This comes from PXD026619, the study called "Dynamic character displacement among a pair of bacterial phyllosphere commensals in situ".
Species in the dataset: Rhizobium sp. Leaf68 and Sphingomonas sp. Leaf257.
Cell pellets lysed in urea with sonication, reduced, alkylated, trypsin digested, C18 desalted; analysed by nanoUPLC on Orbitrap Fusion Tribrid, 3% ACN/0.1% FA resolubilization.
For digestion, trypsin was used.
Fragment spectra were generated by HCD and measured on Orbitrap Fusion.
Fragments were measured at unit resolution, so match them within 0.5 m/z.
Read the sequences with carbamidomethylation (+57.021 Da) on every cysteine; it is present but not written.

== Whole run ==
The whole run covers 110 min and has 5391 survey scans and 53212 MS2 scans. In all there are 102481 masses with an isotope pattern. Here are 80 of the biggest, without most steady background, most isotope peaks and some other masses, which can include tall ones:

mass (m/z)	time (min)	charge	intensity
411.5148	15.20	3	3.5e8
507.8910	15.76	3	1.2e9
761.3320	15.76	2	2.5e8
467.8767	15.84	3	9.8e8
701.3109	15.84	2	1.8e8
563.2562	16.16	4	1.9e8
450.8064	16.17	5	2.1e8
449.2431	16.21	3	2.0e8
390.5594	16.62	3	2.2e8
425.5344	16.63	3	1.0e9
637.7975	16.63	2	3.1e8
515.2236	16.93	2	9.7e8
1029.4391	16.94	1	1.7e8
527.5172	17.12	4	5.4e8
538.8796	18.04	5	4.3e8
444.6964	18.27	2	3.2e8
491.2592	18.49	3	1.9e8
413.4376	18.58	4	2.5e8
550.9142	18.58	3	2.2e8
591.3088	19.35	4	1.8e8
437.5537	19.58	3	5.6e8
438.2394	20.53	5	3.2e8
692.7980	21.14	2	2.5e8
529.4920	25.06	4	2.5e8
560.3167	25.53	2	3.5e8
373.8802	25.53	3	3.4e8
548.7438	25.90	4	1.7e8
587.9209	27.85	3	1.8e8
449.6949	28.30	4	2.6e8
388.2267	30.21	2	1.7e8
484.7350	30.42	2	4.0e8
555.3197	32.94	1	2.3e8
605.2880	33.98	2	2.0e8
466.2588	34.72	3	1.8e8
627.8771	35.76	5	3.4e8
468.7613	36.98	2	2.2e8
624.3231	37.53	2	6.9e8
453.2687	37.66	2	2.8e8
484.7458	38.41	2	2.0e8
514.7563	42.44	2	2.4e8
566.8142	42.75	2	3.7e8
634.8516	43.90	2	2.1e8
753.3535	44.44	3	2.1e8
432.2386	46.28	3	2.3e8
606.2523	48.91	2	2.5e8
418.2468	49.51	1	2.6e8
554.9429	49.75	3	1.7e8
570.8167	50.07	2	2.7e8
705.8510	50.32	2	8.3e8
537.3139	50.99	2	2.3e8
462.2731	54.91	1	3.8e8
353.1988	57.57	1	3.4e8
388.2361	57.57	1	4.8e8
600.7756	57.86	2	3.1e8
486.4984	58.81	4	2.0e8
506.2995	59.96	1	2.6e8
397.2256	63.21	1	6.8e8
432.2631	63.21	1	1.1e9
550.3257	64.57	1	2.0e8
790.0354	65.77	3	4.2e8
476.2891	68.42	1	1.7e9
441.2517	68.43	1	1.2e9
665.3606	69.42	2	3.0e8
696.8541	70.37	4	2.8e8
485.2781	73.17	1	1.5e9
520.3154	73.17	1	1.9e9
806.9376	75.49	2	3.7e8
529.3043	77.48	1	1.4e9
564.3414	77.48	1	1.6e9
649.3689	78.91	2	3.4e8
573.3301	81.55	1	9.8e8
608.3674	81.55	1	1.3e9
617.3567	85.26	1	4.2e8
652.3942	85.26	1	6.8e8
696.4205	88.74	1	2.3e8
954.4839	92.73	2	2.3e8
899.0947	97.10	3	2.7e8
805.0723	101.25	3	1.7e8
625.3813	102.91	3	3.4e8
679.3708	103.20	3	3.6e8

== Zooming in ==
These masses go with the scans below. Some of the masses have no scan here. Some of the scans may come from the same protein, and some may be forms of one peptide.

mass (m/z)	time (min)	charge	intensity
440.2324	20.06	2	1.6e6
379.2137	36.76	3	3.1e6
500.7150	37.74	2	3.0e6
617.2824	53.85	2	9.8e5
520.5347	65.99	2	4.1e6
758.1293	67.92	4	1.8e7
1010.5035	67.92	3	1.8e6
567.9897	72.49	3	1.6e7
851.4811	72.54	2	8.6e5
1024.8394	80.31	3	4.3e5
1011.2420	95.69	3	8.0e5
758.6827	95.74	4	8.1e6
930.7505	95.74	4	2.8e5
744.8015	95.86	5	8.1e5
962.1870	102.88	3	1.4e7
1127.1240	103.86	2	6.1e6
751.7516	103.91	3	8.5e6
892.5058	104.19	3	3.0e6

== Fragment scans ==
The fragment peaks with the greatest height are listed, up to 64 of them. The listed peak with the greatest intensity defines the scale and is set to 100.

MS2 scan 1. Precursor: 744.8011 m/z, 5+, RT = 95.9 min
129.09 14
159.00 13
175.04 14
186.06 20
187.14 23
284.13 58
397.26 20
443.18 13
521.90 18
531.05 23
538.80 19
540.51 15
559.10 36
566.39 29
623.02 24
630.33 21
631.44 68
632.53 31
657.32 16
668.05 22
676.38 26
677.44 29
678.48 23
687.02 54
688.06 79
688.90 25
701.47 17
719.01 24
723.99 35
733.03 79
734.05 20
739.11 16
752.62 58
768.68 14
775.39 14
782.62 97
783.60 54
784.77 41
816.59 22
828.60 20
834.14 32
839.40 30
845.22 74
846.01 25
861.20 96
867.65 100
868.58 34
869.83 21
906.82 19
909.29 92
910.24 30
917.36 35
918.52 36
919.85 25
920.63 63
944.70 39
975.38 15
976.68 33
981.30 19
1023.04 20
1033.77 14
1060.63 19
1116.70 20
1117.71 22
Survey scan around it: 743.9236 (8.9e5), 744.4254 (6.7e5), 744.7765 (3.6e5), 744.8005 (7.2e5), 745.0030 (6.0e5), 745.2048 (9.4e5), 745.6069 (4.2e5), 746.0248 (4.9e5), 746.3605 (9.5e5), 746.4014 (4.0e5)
Best candidate: AALESAHRGWGQSIVIGVAGAGQEISTRPFQLVTGR - very likely
Source protein: S-(hydroxymethyl)glutathione dehydrogenase (HKX05_05170, A0A7Y7UTL0, Sphingomonas sanguinis)
Identified fragments: y1 +R 175.04; y11^2+ 631.44; y12^2+ +I 688.06; y14^2+ +QE 816.59; y15^2+ +G 845.22; y18^2+ +AGA 944.70; y18^3+ 630.33; y20^2+ +GV 1023.04; b10^2+ 540.51; b14^2+ 733.03; b15^2+ +V 782.62; b17^2+ +IG 867.65; b20^2+ +VAG 981.30; y8 or b18^2+ 917.36; imm(W) 159.00

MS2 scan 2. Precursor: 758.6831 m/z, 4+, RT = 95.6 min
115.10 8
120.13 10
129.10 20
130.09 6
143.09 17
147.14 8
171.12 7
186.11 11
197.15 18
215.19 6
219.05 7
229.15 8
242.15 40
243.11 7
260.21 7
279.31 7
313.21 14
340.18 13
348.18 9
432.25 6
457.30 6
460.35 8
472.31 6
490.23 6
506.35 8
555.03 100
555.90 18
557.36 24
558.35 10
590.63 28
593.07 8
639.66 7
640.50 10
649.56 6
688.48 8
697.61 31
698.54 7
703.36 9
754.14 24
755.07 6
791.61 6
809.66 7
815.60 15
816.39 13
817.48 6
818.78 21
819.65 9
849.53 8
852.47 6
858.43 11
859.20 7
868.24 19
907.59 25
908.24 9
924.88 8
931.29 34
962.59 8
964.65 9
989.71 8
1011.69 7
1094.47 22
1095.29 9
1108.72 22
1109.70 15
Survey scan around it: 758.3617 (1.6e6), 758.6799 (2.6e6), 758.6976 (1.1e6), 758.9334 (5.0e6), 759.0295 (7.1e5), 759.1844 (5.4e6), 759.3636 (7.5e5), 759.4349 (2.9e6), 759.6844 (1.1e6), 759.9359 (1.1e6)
Best candidate: AAVAFEAGKPLEIVEIDVAPPQKGEVLIK - near certain
Source protein: S-(hydroxymethyl)glutathione dehydrogenase (HKX05_05170, A0A7Y7UTL0, Sphingomonas sanguinis)
Identified fragments: y1 +K 147.14; y2 +I 260.21; y4 +VL 472.31; y9 1011.69; y9^2+ 506.35; y10 +P 1108.72; y10^2+ 555.03; y11^2+ +A 590.63; y14^2+ +IDV 754.14; y15^2+ +E 818.78; y16^2+ +V 868.24; y20^2+ 1094.47; y22^3+ +GK 791.61; y24^3+ +EA 858.43; y25^3+ +F 907.59; y26^3+ +A 931.29; b2 +AA 143.09; b3 +V 242.15; b4 +A 313.21; b5 +F 460.35; b12^2+ 593.07; b13^2+ +I 649.56; y1-H2O 129.10; a2 115.10; a5 432.25; y19^3+ or y13^2+ 697.61; imm(F) 120.13; y10 isotope 1109.70

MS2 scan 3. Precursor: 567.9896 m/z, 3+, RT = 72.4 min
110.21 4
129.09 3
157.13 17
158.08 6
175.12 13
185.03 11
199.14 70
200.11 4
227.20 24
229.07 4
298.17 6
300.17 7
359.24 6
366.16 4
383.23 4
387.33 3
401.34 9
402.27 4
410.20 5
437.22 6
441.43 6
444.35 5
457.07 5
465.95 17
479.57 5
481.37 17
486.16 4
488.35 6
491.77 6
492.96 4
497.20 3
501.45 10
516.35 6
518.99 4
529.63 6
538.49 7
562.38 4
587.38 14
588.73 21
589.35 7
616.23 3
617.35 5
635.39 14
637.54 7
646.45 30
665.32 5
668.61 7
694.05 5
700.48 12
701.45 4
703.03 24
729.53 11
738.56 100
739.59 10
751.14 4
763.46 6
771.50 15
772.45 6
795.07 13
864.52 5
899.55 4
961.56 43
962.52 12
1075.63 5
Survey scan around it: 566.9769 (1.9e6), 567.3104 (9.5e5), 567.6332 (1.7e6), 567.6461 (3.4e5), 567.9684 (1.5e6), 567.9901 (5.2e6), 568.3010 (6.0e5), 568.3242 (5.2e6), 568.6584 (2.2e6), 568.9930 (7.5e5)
Best candidate: IIAIDTNPTKFELAR - near certain
Source protein: S-(hydroxymethyl)glutathione dehydrogenase (HKX05_05170, A0A7Y7UTL0, Sphingomonas sanguinis)
Identified fragments: y1 +R 175.12; y3 +LA 359.24; y4 +E 488.35; y5 +F 635.39; y6 +K 763.46; y7 +T 864.52; y8 +P 961.56; y8^2+ 481.37; y9 +N 1075.63; y9^2+ 538.49; y10^2+ +T 588.73; y11^2+ +D 646.45; y12^2+ +I 703.03; y13^2+ +A 738.56; y14^2+ +I 795.07; b2 +II 227.20; b3 +A 298.17; y1-H2O 157.13; y5-H2O 617.35; a2 199.14; y8 isotope 962.52

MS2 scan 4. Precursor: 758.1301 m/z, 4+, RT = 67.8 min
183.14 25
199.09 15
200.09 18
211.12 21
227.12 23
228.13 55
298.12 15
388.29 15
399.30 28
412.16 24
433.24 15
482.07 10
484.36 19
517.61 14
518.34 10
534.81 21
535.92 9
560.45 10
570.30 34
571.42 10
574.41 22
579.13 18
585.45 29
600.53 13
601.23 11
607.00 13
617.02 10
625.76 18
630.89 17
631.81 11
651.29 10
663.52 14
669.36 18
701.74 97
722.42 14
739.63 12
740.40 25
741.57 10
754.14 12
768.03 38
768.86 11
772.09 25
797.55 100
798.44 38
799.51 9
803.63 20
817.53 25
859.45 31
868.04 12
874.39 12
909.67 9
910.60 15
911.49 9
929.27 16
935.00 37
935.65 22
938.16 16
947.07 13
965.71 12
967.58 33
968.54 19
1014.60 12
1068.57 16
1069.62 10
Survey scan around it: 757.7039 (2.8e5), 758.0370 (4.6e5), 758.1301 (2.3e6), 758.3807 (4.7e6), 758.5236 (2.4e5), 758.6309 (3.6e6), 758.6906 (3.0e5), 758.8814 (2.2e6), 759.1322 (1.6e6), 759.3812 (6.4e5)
Best candidate: INPEANPEHVCLLGCGVTTGIGAVHNTAK - near certain
Source protein: S-(hydroxymethyl)glutathione dehydrogenase (HKX05_05170, A0A7Y7UTL0, Sphingomonas sanguinis)
Identified fragments: y4 433.24; y5 +H 570.30; y6 +V 669.36; y7 +A 740.40; y8 +G 797.55; y8^2+ 399.30; y9 +I 910.60; y10 +G 967.58; y10^2+ 484.36; y11 +T 1068.57; y11^2+ 534.81; y12^2+ +T 585.45; y14^2+ +GV 663.52; y16^2+ +GC 772.09; y20^2+ 1014.60; y25^3+ 859.45; y27^3+ +PE 935.00; b2 +IN 228.13; b2-NH3 211.12; a2 or y2-H2O 200.09; y7-H2O or y21^3+ 722.42; y5 isotope 571.42; y7 isotope 741.57; y8 isotope 798.44; y9 isotope 911.49; y10 isotope 968.54; y11 isotope 1069.62

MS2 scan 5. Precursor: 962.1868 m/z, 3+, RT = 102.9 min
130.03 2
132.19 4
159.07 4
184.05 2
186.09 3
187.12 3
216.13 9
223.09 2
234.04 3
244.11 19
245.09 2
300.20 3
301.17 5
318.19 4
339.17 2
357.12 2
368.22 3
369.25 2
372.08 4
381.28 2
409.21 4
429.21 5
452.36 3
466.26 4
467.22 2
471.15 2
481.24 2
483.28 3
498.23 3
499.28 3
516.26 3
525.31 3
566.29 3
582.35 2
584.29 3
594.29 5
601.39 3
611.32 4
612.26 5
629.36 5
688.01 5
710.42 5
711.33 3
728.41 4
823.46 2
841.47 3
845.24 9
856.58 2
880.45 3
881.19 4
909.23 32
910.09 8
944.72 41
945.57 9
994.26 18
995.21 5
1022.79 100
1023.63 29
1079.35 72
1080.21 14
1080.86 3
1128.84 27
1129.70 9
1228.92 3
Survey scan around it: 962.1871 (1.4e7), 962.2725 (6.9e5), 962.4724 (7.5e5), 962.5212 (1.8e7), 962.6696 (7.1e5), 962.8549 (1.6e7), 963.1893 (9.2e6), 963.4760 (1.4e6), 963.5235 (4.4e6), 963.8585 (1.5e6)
Against scan 1, the neutral mass is about 835.43 Da lighter. Recurring here: scan 1's y15^2+, y18^2+ and y20^2+.
Best candidate: GWGQSIVIGVAGAGQEISTRPFQLVTGR - near certain
Source protein: S-(hydroxymethyl)glutathione dehydrogenase (HKX05_05170, A0A7Y7UTL0, Sphingomonas sanguinis)
Identified fragments: y15^2+ 845.24; y17^2+ +GA 909.23; y18^2+ +A 944.72; y19^2+ +V 994.26; y20^2+ +G 1022.79; y21^2+ +I 1079.35; y22^2+ +V 1128.84; y24^2+ +SI 1228.92; b2 +GW 244.11; b3 +G 301.17; b4 +Q 429.21; b5 +S 516.26; b6 +I 629.36; b7 +V 728.41; b8 +I 841.47; b5-H2O 498.23; b6-H2O 611.32; b6-NH3 612.26; b7-H2O 710.42; b8-H2O 823.46; a2 216.13; imm(W) 159.07

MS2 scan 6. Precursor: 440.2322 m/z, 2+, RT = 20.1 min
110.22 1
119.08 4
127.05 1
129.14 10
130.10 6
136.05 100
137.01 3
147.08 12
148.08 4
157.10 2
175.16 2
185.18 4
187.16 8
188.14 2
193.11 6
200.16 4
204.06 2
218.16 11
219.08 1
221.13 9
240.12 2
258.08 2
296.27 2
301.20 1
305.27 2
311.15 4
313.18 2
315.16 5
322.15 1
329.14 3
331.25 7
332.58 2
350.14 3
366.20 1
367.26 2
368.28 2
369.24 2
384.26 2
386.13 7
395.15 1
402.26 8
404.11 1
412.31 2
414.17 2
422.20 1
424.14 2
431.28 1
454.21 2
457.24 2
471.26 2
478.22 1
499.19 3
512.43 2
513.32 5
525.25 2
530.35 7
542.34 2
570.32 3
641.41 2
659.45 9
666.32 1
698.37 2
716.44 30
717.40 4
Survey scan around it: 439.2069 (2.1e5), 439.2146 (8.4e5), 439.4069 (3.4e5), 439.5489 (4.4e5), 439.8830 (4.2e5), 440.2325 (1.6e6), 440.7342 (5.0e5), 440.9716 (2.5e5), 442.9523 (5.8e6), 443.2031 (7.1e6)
Best candidate: YGEQALAK - near certain
Source protein: a variant or close relative of Alpha,alpha-trehalase TreF (treF, A0ABU5LSK0, Sphingomonas sanguinis)
Identified fragments: y1 +K 147.08; y2 +A 218.16; y3 +L 331.25; y4 +A 402.26; y5 +Q 530.35; y6 +E 659.45; y7 +G 716.44; b2 +YG 221.13; b3 +E 350.14; y1-H2O 129.14; y2-H2O 200.16; y3-H2O 313.18; y5-NH3 513.32; y6-H2O 641.41; a2 193.11; y7 isotope 717.40

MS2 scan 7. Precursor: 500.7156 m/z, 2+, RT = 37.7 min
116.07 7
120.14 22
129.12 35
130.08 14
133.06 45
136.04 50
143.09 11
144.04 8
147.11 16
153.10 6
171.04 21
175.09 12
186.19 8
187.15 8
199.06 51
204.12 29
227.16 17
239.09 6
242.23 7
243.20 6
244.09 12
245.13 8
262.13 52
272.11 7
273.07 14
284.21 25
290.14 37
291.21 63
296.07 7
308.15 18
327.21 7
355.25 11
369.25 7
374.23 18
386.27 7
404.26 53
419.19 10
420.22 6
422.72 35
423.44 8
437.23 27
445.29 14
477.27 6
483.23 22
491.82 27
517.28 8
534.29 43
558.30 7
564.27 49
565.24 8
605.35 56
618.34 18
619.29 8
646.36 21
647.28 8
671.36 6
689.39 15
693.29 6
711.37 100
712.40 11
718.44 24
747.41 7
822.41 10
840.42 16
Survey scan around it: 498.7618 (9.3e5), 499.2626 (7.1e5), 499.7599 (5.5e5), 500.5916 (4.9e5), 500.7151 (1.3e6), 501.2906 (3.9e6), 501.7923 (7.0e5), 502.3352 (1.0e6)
Best candidate: CEFCLSGK - near certain
Source protein: S-(hydroxymethyl)glutathione dehydrogenase (HKX05_05170, A0A7Y7UTL0, Sphingomonas sanguinis)
Identified fragments: y1 +K 147.11; y2 +G 204.12; y3 +S 291.21; y4 +L 404.26; y5 +C 564.27; y6 +F 711.37; y7 +E 840.42; b2 +CE 290.14; b3 +F 437.23; y1-H2O 129.12; y2-H2O 186.19; y2-NH3 187.15; y4-H2O 386.27; y7-H2O 822.41; b2-H2O 272.11; b3-H2O 419.19; a1 133.06; a2 262.13; p-H2O^2+ 491.82; imm(F) 120.14; y5 isotope 565.24; y6 isotope 712.40

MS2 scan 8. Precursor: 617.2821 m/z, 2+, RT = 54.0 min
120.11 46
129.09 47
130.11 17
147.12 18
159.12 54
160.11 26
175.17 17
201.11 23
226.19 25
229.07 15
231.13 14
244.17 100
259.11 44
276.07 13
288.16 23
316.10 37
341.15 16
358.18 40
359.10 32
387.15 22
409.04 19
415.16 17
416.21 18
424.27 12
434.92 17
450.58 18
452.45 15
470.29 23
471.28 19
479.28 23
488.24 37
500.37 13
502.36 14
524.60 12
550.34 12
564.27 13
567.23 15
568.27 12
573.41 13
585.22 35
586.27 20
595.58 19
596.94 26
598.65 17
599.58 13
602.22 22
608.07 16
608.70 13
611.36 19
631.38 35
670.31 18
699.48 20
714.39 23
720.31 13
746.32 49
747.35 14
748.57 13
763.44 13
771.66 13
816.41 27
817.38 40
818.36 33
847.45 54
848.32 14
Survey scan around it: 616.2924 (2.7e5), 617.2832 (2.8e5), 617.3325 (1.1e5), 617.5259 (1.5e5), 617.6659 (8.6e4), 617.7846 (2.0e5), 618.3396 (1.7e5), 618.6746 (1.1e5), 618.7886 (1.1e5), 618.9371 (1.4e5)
Best candidate: (pyro)-QFGATDCINPK - near certain
Source protein: S-(hydroxymethyl)glutathione dehydrogenase (HKX05_05170, A0A7Y7UTL0, Sphingomonas sanguinis)
Identified fragments: y1 +K 147.12; y2 +P 244.17; y3 +N 358.18; y4 +I 471.28; y5 +C 631.38; y6 +D 746.32; y7 +T 847.45; y7^2+ 424.27; b2 +(pyro)-QF 259.11; b3 +G 316.10; b4 +A 387.15; b5 +T 488.24; y1-H2O 129.09; y2-H2O 226.19; y3-NH3 341.15; b5-H2O 470.29; b6-H2O 585.22; a2 231.13; a3 288.16; imm(F) 120.11; y6 isotope 747.35; y7 isotope 848.32

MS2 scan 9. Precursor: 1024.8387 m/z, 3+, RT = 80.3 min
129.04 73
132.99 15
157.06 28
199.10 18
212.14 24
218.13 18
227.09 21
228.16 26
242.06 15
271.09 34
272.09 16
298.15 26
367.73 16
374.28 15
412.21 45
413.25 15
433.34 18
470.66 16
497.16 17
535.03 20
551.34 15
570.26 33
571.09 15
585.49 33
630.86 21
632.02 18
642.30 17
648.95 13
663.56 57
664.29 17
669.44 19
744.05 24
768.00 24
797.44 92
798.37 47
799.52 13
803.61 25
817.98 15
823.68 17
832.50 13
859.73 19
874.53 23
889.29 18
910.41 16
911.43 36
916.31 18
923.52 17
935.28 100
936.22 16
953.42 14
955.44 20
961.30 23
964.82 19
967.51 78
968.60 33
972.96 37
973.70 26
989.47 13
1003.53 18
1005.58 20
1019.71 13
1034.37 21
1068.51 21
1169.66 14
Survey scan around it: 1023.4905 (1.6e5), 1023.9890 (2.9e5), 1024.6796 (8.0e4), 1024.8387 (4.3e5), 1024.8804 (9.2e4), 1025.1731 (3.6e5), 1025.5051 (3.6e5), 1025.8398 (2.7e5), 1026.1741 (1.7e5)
Compared with scan 4, this peptide measures about 43.00 Da heavier. Shared peaks include scan 4's y6, y8, y9, y10, y11, y12^2+, y14^2+ and y25^3+. Moved by the same mass: that scan's b2 to 271.09.
Best candidate: (carb)-INPEANPEHVCLLGCGVTTGIGAVHNTAK - very likely
Source protein: S-(hydroxymethyl)glutathione dehydrogenase (HKX05_05170, A0A7Y7UTL0, Sphingomonas sanguinis)
Identified fragments: y2 +AK 218.13; y4 +NT 433.34; y5 +H 570.26; y6 +V 669.44; y8 +GA 797.44; y9 +I 910.41; y10 +G 967.51; y11 +T 1068.51; y12 +T 1169.66; y12^2+ 585.49; y14^2+ +GV 663.56; y19^2+ 964.82; y25^3+ 859.73; y28^3+ +NPE 972.96; b1 +(carb)-I 157.06; b2 +N 271.09; b4 +PE 497.16; b15^2+ 874.53; y20-H2O^2+ 1005.58; b6-H2O 664.29; a1 or y1-H2O 129.04; y5 isotope 571.09; y8 isotope 798.37; y10 isotope 968.60

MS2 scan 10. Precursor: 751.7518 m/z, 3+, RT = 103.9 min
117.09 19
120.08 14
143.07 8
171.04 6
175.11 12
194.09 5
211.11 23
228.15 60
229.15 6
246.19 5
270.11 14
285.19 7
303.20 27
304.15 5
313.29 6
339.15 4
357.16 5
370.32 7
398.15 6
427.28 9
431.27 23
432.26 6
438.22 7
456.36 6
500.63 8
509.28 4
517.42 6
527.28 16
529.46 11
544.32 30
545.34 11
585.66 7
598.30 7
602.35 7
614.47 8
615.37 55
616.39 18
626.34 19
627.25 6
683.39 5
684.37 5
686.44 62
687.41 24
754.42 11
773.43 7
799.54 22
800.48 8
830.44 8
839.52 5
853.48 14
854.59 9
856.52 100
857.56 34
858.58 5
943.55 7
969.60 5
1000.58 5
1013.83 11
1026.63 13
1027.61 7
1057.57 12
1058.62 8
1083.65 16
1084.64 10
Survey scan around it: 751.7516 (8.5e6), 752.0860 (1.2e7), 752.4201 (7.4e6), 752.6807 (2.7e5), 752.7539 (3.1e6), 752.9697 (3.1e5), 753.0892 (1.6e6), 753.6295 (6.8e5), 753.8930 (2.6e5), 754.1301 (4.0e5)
Best candidate: VQPGDSVAVFGLGGIGLAAIQGAR - near certain
Source protein: S-(hydroxymethyl)glutathione dehydrogenase (HKX05_05170, A0A7Y7UTL0, Sphingomonas sanguinis)
Identified fragments: y1 +R 175.11; y2 +A 246.19; y3 +G 303.20; y4 +Q 431.27; y5 +I 544.32; y6 +A 615.37; y7 +A 686.44; y8 +L 799.54; y9 +G 856.52; y10 +I 969.60; y11 +G 1026.63; y12 +G 1083.65; y22^2+ 1013.83; b2 +VQ 228.15; b7 683.39; b8 +A 754.42; b9 +V 853.48; b9^2+ 427.28; b10 +F 1000.58; b11 +G 1057.57; b11^2+ 529.46; b13^2+ +LG 614.47; y3-H2O 285.19; y5-NH3 527.28; y9-NH3 839.52; b2-NH3 211.11; imm(F) 120.08; y4 isotope 432.26; y5 isotope 545.34; y6 isotope 616.39; y7 isotope 687.41; y8 isotope 800.48; b9 isotope 854.59; y9 isotope 857.56; y11 isotope 1027.61; b11 isotope 1058.62; y12 isotope 1084.64

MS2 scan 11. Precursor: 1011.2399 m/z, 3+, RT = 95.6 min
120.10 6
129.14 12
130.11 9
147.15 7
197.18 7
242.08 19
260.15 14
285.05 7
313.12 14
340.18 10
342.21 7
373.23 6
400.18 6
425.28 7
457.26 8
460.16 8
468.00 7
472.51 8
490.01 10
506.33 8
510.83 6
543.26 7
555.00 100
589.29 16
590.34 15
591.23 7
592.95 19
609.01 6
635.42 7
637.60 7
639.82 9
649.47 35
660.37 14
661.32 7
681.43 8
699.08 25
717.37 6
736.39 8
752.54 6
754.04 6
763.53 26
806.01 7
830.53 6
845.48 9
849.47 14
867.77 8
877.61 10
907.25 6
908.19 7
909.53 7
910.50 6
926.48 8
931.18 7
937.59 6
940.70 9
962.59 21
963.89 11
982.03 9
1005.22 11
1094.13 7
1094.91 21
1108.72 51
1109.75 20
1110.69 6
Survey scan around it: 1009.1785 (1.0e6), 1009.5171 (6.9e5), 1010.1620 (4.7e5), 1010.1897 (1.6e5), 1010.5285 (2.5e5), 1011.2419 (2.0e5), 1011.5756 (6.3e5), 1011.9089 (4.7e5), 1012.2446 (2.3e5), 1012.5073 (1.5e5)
The same neutral mass as scan 2, in a different charge state and at about the same time. Shared peaks include that scan's b13^2+, y1, y2, y9^2+, y10, y10^2+, y14^2+ and y20^2+.
Best candidate: AAVAFEAGKPLEIVEIDVAPPQKGEVLIK - near certain
Source protein: S-(hydroxymethyl)glutathione dehydrogenase (HKX05_05170, A0A7Y7UTL0, Sphingomonas sanguinis)
Identified fragments: y1 +K 147.15; y2 +I 260.15; y3 +L 373.23; y9^2+ 506.33; y10 +P 1108.72; y10^2+ 555.00; y12^2+ +VA 639.82; y14^2+ +ID 754.04; y20^2+ 1094.13; y27^3+ 963.89; b3 +AAV 242.08; b4 +A 313.12; b5 +F 460.16; b6 +E 589.29; b7 +A 660.37; b8 +G 717.37; b9 +K 845.48; b12^2+ +PLE 592.95; b13^2+ +I 649.47; b14^2+ +V 699.08; b15^2+ +E 763.53; b17^2+ +ID 877.61; y1-H2O 129.14; b19^2+ or b28^3+ 962.59; p-H2O^3+ 1005.22; imm(F) 120.10; b7 isotope 661.32; y10 isotope 1109.75

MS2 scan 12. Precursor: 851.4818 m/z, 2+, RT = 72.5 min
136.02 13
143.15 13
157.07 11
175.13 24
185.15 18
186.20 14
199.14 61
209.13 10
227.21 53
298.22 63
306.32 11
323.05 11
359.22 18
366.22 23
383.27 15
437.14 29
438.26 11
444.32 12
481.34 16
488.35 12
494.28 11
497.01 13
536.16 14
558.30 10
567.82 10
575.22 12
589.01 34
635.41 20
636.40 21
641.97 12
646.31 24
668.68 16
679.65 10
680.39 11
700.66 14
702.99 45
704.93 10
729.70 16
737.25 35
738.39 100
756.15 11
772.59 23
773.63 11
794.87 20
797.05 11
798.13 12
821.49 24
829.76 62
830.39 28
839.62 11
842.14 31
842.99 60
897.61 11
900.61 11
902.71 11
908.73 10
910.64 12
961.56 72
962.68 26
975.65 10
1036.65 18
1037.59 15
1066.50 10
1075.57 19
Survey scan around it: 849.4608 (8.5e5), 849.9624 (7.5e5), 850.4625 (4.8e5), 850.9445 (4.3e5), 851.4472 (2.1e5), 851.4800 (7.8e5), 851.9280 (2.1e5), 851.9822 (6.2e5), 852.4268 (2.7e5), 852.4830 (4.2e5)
Same neutral mass as scan 3, in a different charge state and at about the same time. Recurring here: scan 3's y5, y8, y8^2+, y9, y10^2+, y11^2+, y12^2+ and y13^2+.
Best candidate: IIAIDTNPTKFELAR - near certain
Source protein: S-(hydroxymethyl)glutathione dehydrogenase (HKX05_05170, A0A7Y7UTL0, Sphingomonas sanguinis)
Identified fragments: y1 +R 175.13; y3 +LA 359.22; y4 +E 488.35; y5 +F 635.41; y8 +PTK 961.56; y8^2+ 481.34; y9 +N 1075.57; y10^2+ +T 589.01; y11^2+ +D 646.31; y12^2+ +I 702.99; y13^2+ +A 738.39; b2 +II 227.21; b3 +A 298.22; y1-H2O 157.07; b2-H2O 209.13; b8-NH3 821.49; a2 199.14; a4 383.27; p-H2O^2+ 842.14; y8 isotope 962.68

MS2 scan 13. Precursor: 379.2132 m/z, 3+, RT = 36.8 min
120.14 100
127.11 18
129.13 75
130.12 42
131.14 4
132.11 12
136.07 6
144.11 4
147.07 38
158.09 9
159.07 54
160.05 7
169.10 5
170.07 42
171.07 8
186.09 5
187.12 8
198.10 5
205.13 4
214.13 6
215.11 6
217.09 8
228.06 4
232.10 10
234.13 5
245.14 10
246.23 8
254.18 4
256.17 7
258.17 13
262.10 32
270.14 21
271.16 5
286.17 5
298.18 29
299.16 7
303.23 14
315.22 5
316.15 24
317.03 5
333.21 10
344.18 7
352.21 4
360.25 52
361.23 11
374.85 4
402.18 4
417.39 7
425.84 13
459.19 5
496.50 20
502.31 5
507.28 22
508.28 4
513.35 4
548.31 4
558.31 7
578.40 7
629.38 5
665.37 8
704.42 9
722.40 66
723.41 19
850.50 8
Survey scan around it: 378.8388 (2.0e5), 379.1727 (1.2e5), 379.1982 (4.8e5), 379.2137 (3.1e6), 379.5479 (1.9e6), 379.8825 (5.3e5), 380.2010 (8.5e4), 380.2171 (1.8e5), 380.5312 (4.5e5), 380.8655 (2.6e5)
Best candidate: VWKGSAFGGVK - near certain
Source protein: S-(hydroxymethyl)glutathione dehydrogenase (HKX05_05170, A0A7Y7UTL0, Sphingomonas sanguinis)
Identified fragments: y1 +K 147.07; y2 +V 246.23; y3 +G 303.23; y4 +G 360.25; y5 +F 507.28; y5^2+ 254.18; y6 +A 578.40; y7 +S 665.37; y7^2+ 333.21; y8 +G 722.40; y9 +K 850.50; y9^2+ 425.84; b5 558.31; b6 +A 629.38; b6^2+ 315.22; y1-H2O 129.13; y8-H2O 704.42; a2 258.17; imm(F) 120.14; imm(W) 159.07; y4 isotope 361.23; y5 isotope 508.28; y8 isotope 723.41

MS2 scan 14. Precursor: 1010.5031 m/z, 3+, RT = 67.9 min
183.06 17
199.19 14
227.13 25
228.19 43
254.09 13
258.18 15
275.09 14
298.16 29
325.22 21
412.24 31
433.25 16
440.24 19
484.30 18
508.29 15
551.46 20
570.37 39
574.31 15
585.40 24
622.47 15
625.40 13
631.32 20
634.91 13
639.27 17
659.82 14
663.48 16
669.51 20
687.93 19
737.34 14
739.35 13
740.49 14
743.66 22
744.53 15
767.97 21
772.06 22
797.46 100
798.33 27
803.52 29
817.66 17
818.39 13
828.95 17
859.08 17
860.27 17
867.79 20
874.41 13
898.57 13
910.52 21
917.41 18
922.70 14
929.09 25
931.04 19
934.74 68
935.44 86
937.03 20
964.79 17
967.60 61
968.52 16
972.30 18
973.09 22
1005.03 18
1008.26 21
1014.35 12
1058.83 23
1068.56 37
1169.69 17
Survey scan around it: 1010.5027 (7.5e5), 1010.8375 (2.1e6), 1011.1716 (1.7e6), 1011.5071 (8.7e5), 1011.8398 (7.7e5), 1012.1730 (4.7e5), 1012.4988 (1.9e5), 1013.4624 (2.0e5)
The same neutral mass as scan 4, in a different charge state and at about the same time. The peaks in common include that scan's y9, y10, y10^2+, y11, y12^2+, y14^2+, y16^2+ and y27^3+.
Best candidate: INPEANPEHVCLLGCGVTTGIGAVHNTAK - near certain
Source protein: S-(hydroxymethyl)glutathione dehydrogenase (HKX05_05170, A0A7Y7UTL0, Sphingomonas sanguinis)
Identified fragments: y4 433.25; y5 +H 570.37; y6 +V 669.51; y7 +A 740.49; y8 +G 797.46; y9 +I 910.52; y10 +G 967.60; y10^2+ 484.30; y11 +T 1068.56; y12 +T 1169.69; y12^2+ 585.40; y13^2+ +V 634.91; y14^2+ +G 663.48; y15^2+ +C 743.66; y16^2+ +G 772.06; y27^3+ 934.74; b2 +IN 228.19; b3 +P 325.22; b6 +EAN 639.27; b10^2+ 551.46; b11^2+ +C 631.32; b12^2+ +L 687.93; b17^2+ 931.04; b5-NH3 508.29; y8 isotope 798.33; y10 isotope 968.52

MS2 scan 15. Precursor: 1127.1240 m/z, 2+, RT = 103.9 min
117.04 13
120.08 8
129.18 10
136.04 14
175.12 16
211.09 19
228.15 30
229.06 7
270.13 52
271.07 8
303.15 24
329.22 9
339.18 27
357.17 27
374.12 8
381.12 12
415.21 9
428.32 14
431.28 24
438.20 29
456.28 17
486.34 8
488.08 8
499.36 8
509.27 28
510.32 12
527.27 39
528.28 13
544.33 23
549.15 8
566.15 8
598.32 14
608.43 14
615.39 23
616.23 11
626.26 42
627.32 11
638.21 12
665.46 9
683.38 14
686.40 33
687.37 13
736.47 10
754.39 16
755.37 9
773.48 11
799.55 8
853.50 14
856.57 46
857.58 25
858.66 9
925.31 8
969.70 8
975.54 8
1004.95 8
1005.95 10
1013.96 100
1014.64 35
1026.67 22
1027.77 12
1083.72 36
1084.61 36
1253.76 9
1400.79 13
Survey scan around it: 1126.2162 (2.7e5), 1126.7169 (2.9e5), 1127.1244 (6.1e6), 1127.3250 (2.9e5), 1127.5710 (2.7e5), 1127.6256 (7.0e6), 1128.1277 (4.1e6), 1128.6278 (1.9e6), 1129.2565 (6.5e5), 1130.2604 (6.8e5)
Same neutral mass as scan 10, in a different charge state and at about the same time. Shared peaks include scan 10's y6, y7, y8, y9, y10, y11, y12 and y22^2+.
Best candidate: VQPGDSVAVFGLGGIGLAAIQGAR - near certain
Source protein: S-(hydroxymethyl)glutathione dehydrogenase (HKX05_05170, A0A7Y7UTL0, Sphingomonas sanguinis)
Identified fragments: y1 +R 175.12; y3 +GA 303.15; y4 +Q 431.28; y5 +I 544.33; y6 +A 615.39; y7 +A 686.40; y8 +L 799.55; y9 +G 856.57; y10 +I 969.70; y11 +G 1026.67; y12 +G 1083.72; y14 +GL 1253.76; y15 +F 1400.79; y22^2+ 1013.96; b2 +VQ 228.15; b7 683.38; b8 +A 754.39; b9 +V 853.50; y5-NH3 527.27; y6-NH3 598.32; b2-NH3 211.09; b7-H2O 665.46; b8-H2O 736.47; imm(F) 120.08; y5-NH3 isotope 528.28; y6 isotope 616.23; y7 isotope 687.37; b8 isotope 755.37; y9 isotope 857.58; y11 isotope 1027.77

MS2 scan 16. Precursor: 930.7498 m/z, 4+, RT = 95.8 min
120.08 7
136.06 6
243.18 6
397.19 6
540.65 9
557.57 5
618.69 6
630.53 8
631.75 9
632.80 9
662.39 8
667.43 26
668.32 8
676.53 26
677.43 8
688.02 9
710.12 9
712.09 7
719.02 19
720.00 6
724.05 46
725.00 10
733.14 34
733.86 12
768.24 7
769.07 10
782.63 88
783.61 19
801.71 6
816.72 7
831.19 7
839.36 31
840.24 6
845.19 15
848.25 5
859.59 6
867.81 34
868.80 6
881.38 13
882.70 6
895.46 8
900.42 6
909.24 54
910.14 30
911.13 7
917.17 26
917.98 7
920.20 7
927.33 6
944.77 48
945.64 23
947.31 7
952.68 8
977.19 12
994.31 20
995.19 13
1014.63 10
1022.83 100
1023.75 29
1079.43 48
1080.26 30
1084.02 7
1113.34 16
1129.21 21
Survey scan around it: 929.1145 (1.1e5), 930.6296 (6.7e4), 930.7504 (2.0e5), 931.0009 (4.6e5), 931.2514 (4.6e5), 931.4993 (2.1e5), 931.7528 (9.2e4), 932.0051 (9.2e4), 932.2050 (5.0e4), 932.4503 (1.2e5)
Same neutral mass as scan 1, at another charge and at about the same time. The peaks in common include that scan's b15^2+, b17^2+, y11^2+, y12^2+, y14^2+, y15^2+, y18^2+ and y20^2+.
Best candidate: AALESAHRGWGQSIVIGVAGAGQEISTRPFQLVTGR - very likely
Source protein: S-(hydroxymethyl)glutathione dehydrogenase (HKX05_05170, A0A7Y7UTL0, Sphingomonas sanguinis)
Identified fragments: y11^2+ 631.75; y12^2+ +I 688.02; y14^2+ +QE 816.72; y15^2+ +G 845.19; y17^2+ +GA 909.24; y18^2+ +A 944.77; y19^2+ +V 994.31; y20^2+ +G 1022.83; y26^3+ 881.38; b10^2+ 540.65; b13^2+ +GQS 676.53; b14^2+ +I 733.14; b15^2+ +V 782.63; b16^2+ +I 839.36; b17^2+ +G 867.81; b18^2+ +V 917.17; b19^2+ +A 952.68; b7-H2O 662.39; y21^2+ or b10 1079.43; imm(F) 120.08

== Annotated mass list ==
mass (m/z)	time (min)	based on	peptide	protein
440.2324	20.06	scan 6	YGEQALAK	a variant or close relative of treF
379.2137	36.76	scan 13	VWKGSAFGGVK	S-(hydroxymethyl)glutathione dehydrogenase (A0A7Y7UTL0)
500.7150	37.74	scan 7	CEFCLSGK	S-(hydroxymethyl)glutathione dehydrogenase (A0A7Y7UTL0)
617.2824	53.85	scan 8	(pyro)-QFGATDCINPK	S-(hydroxymethyl)glutathione dehydrogenase (A0A7Y7UTL0)
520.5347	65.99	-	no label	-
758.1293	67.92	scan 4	INPEANPEHVCLLGCGVTTGIGAVHNTAK	S-(hydroxymethyl)glutathione dehydrogenase (A0A7Y7UTL0)
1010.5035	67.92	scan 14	INPEANPEHVCLLGCGVTTGIGAVHNTAK	S-(hydroxymethyl)glutathione dehydrogenase (A0A7Y7UTL0)
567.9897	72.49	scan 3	IIAIDTNPTKFELAR	S-(hydroxymethyl)glutathione dehydrogenase (A0A7Y7UTL0)
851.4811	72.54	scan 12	IIAIDTNPTKFELAR	S-(hydroxymethyl)glutathione dehydrogenase (A0A7Y7UTL0)
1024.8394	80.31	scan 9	(carb)-INPEANPEHVCLLGCGVTTGIGAVHNTAK	S-(hydroxymethyl)glutathione dehydrogenase (A0A7Y7UTL0)
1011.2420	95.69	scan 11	AAVAFEAGKPLEIVEIDVAPPQKGEVLIK	S-(hydroxymethyl)glutathione dehydrogenase (A0A7Y7UTL0)
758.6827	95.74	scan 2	AAVAFEAGKPLEIVEIDVAPPQKGEVLIK	S-(hydroxymethyl)glutathione dehydrogenase (A0A7Y7UTL0)
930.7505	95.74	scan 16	AALESAHRGWGQSIVIGVAGAGQEISTRPFQLVTGR	S-(hydroxymethyl)glutathione dehydrogenase (A0A7Y7UTL0)
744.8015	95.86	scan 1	AALESAHRGWGQSIVIGVAGAGQEISTRPFQLVTGR	S-(hydroxymethyl)glutathione dehydrogenase (A0A7Y7UTL0)
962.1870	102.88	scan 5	GWGQSIVIGVAGAGQEISTRPFQLVTGR	S-(hydroxymethyl)glutathione dehydrogenase (A0A7Y7UTL0)
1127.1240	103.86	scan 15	VQPGDSVAVFGLGGIGLAAIQGAR	S-(hydroxymethyl)glutathione dehydrogenase (A0A7Y7UTL0)
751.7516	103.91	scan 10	VQPGDSVAVFGLGGIGLAAIQGAR	S-(hydroxymethyl)glutathione dehydrogenase (A0A7Y7UTL0)
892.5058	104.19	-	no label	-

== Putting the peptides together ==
- Scans 1, 2, 3, 4, 5, 7, 8, 9, 10, 11, 12, 13, 14, 15 and 16: 9 peptides of S-(hydroxymethyl)glutathione dehydrogenase (HKX05_05170, A0A7Y7UTL0, Sphingomonas sanguinis). These scans cover residues 5-33, 95-102, 155-207, 214-239 and 272-318 of its 369 residues.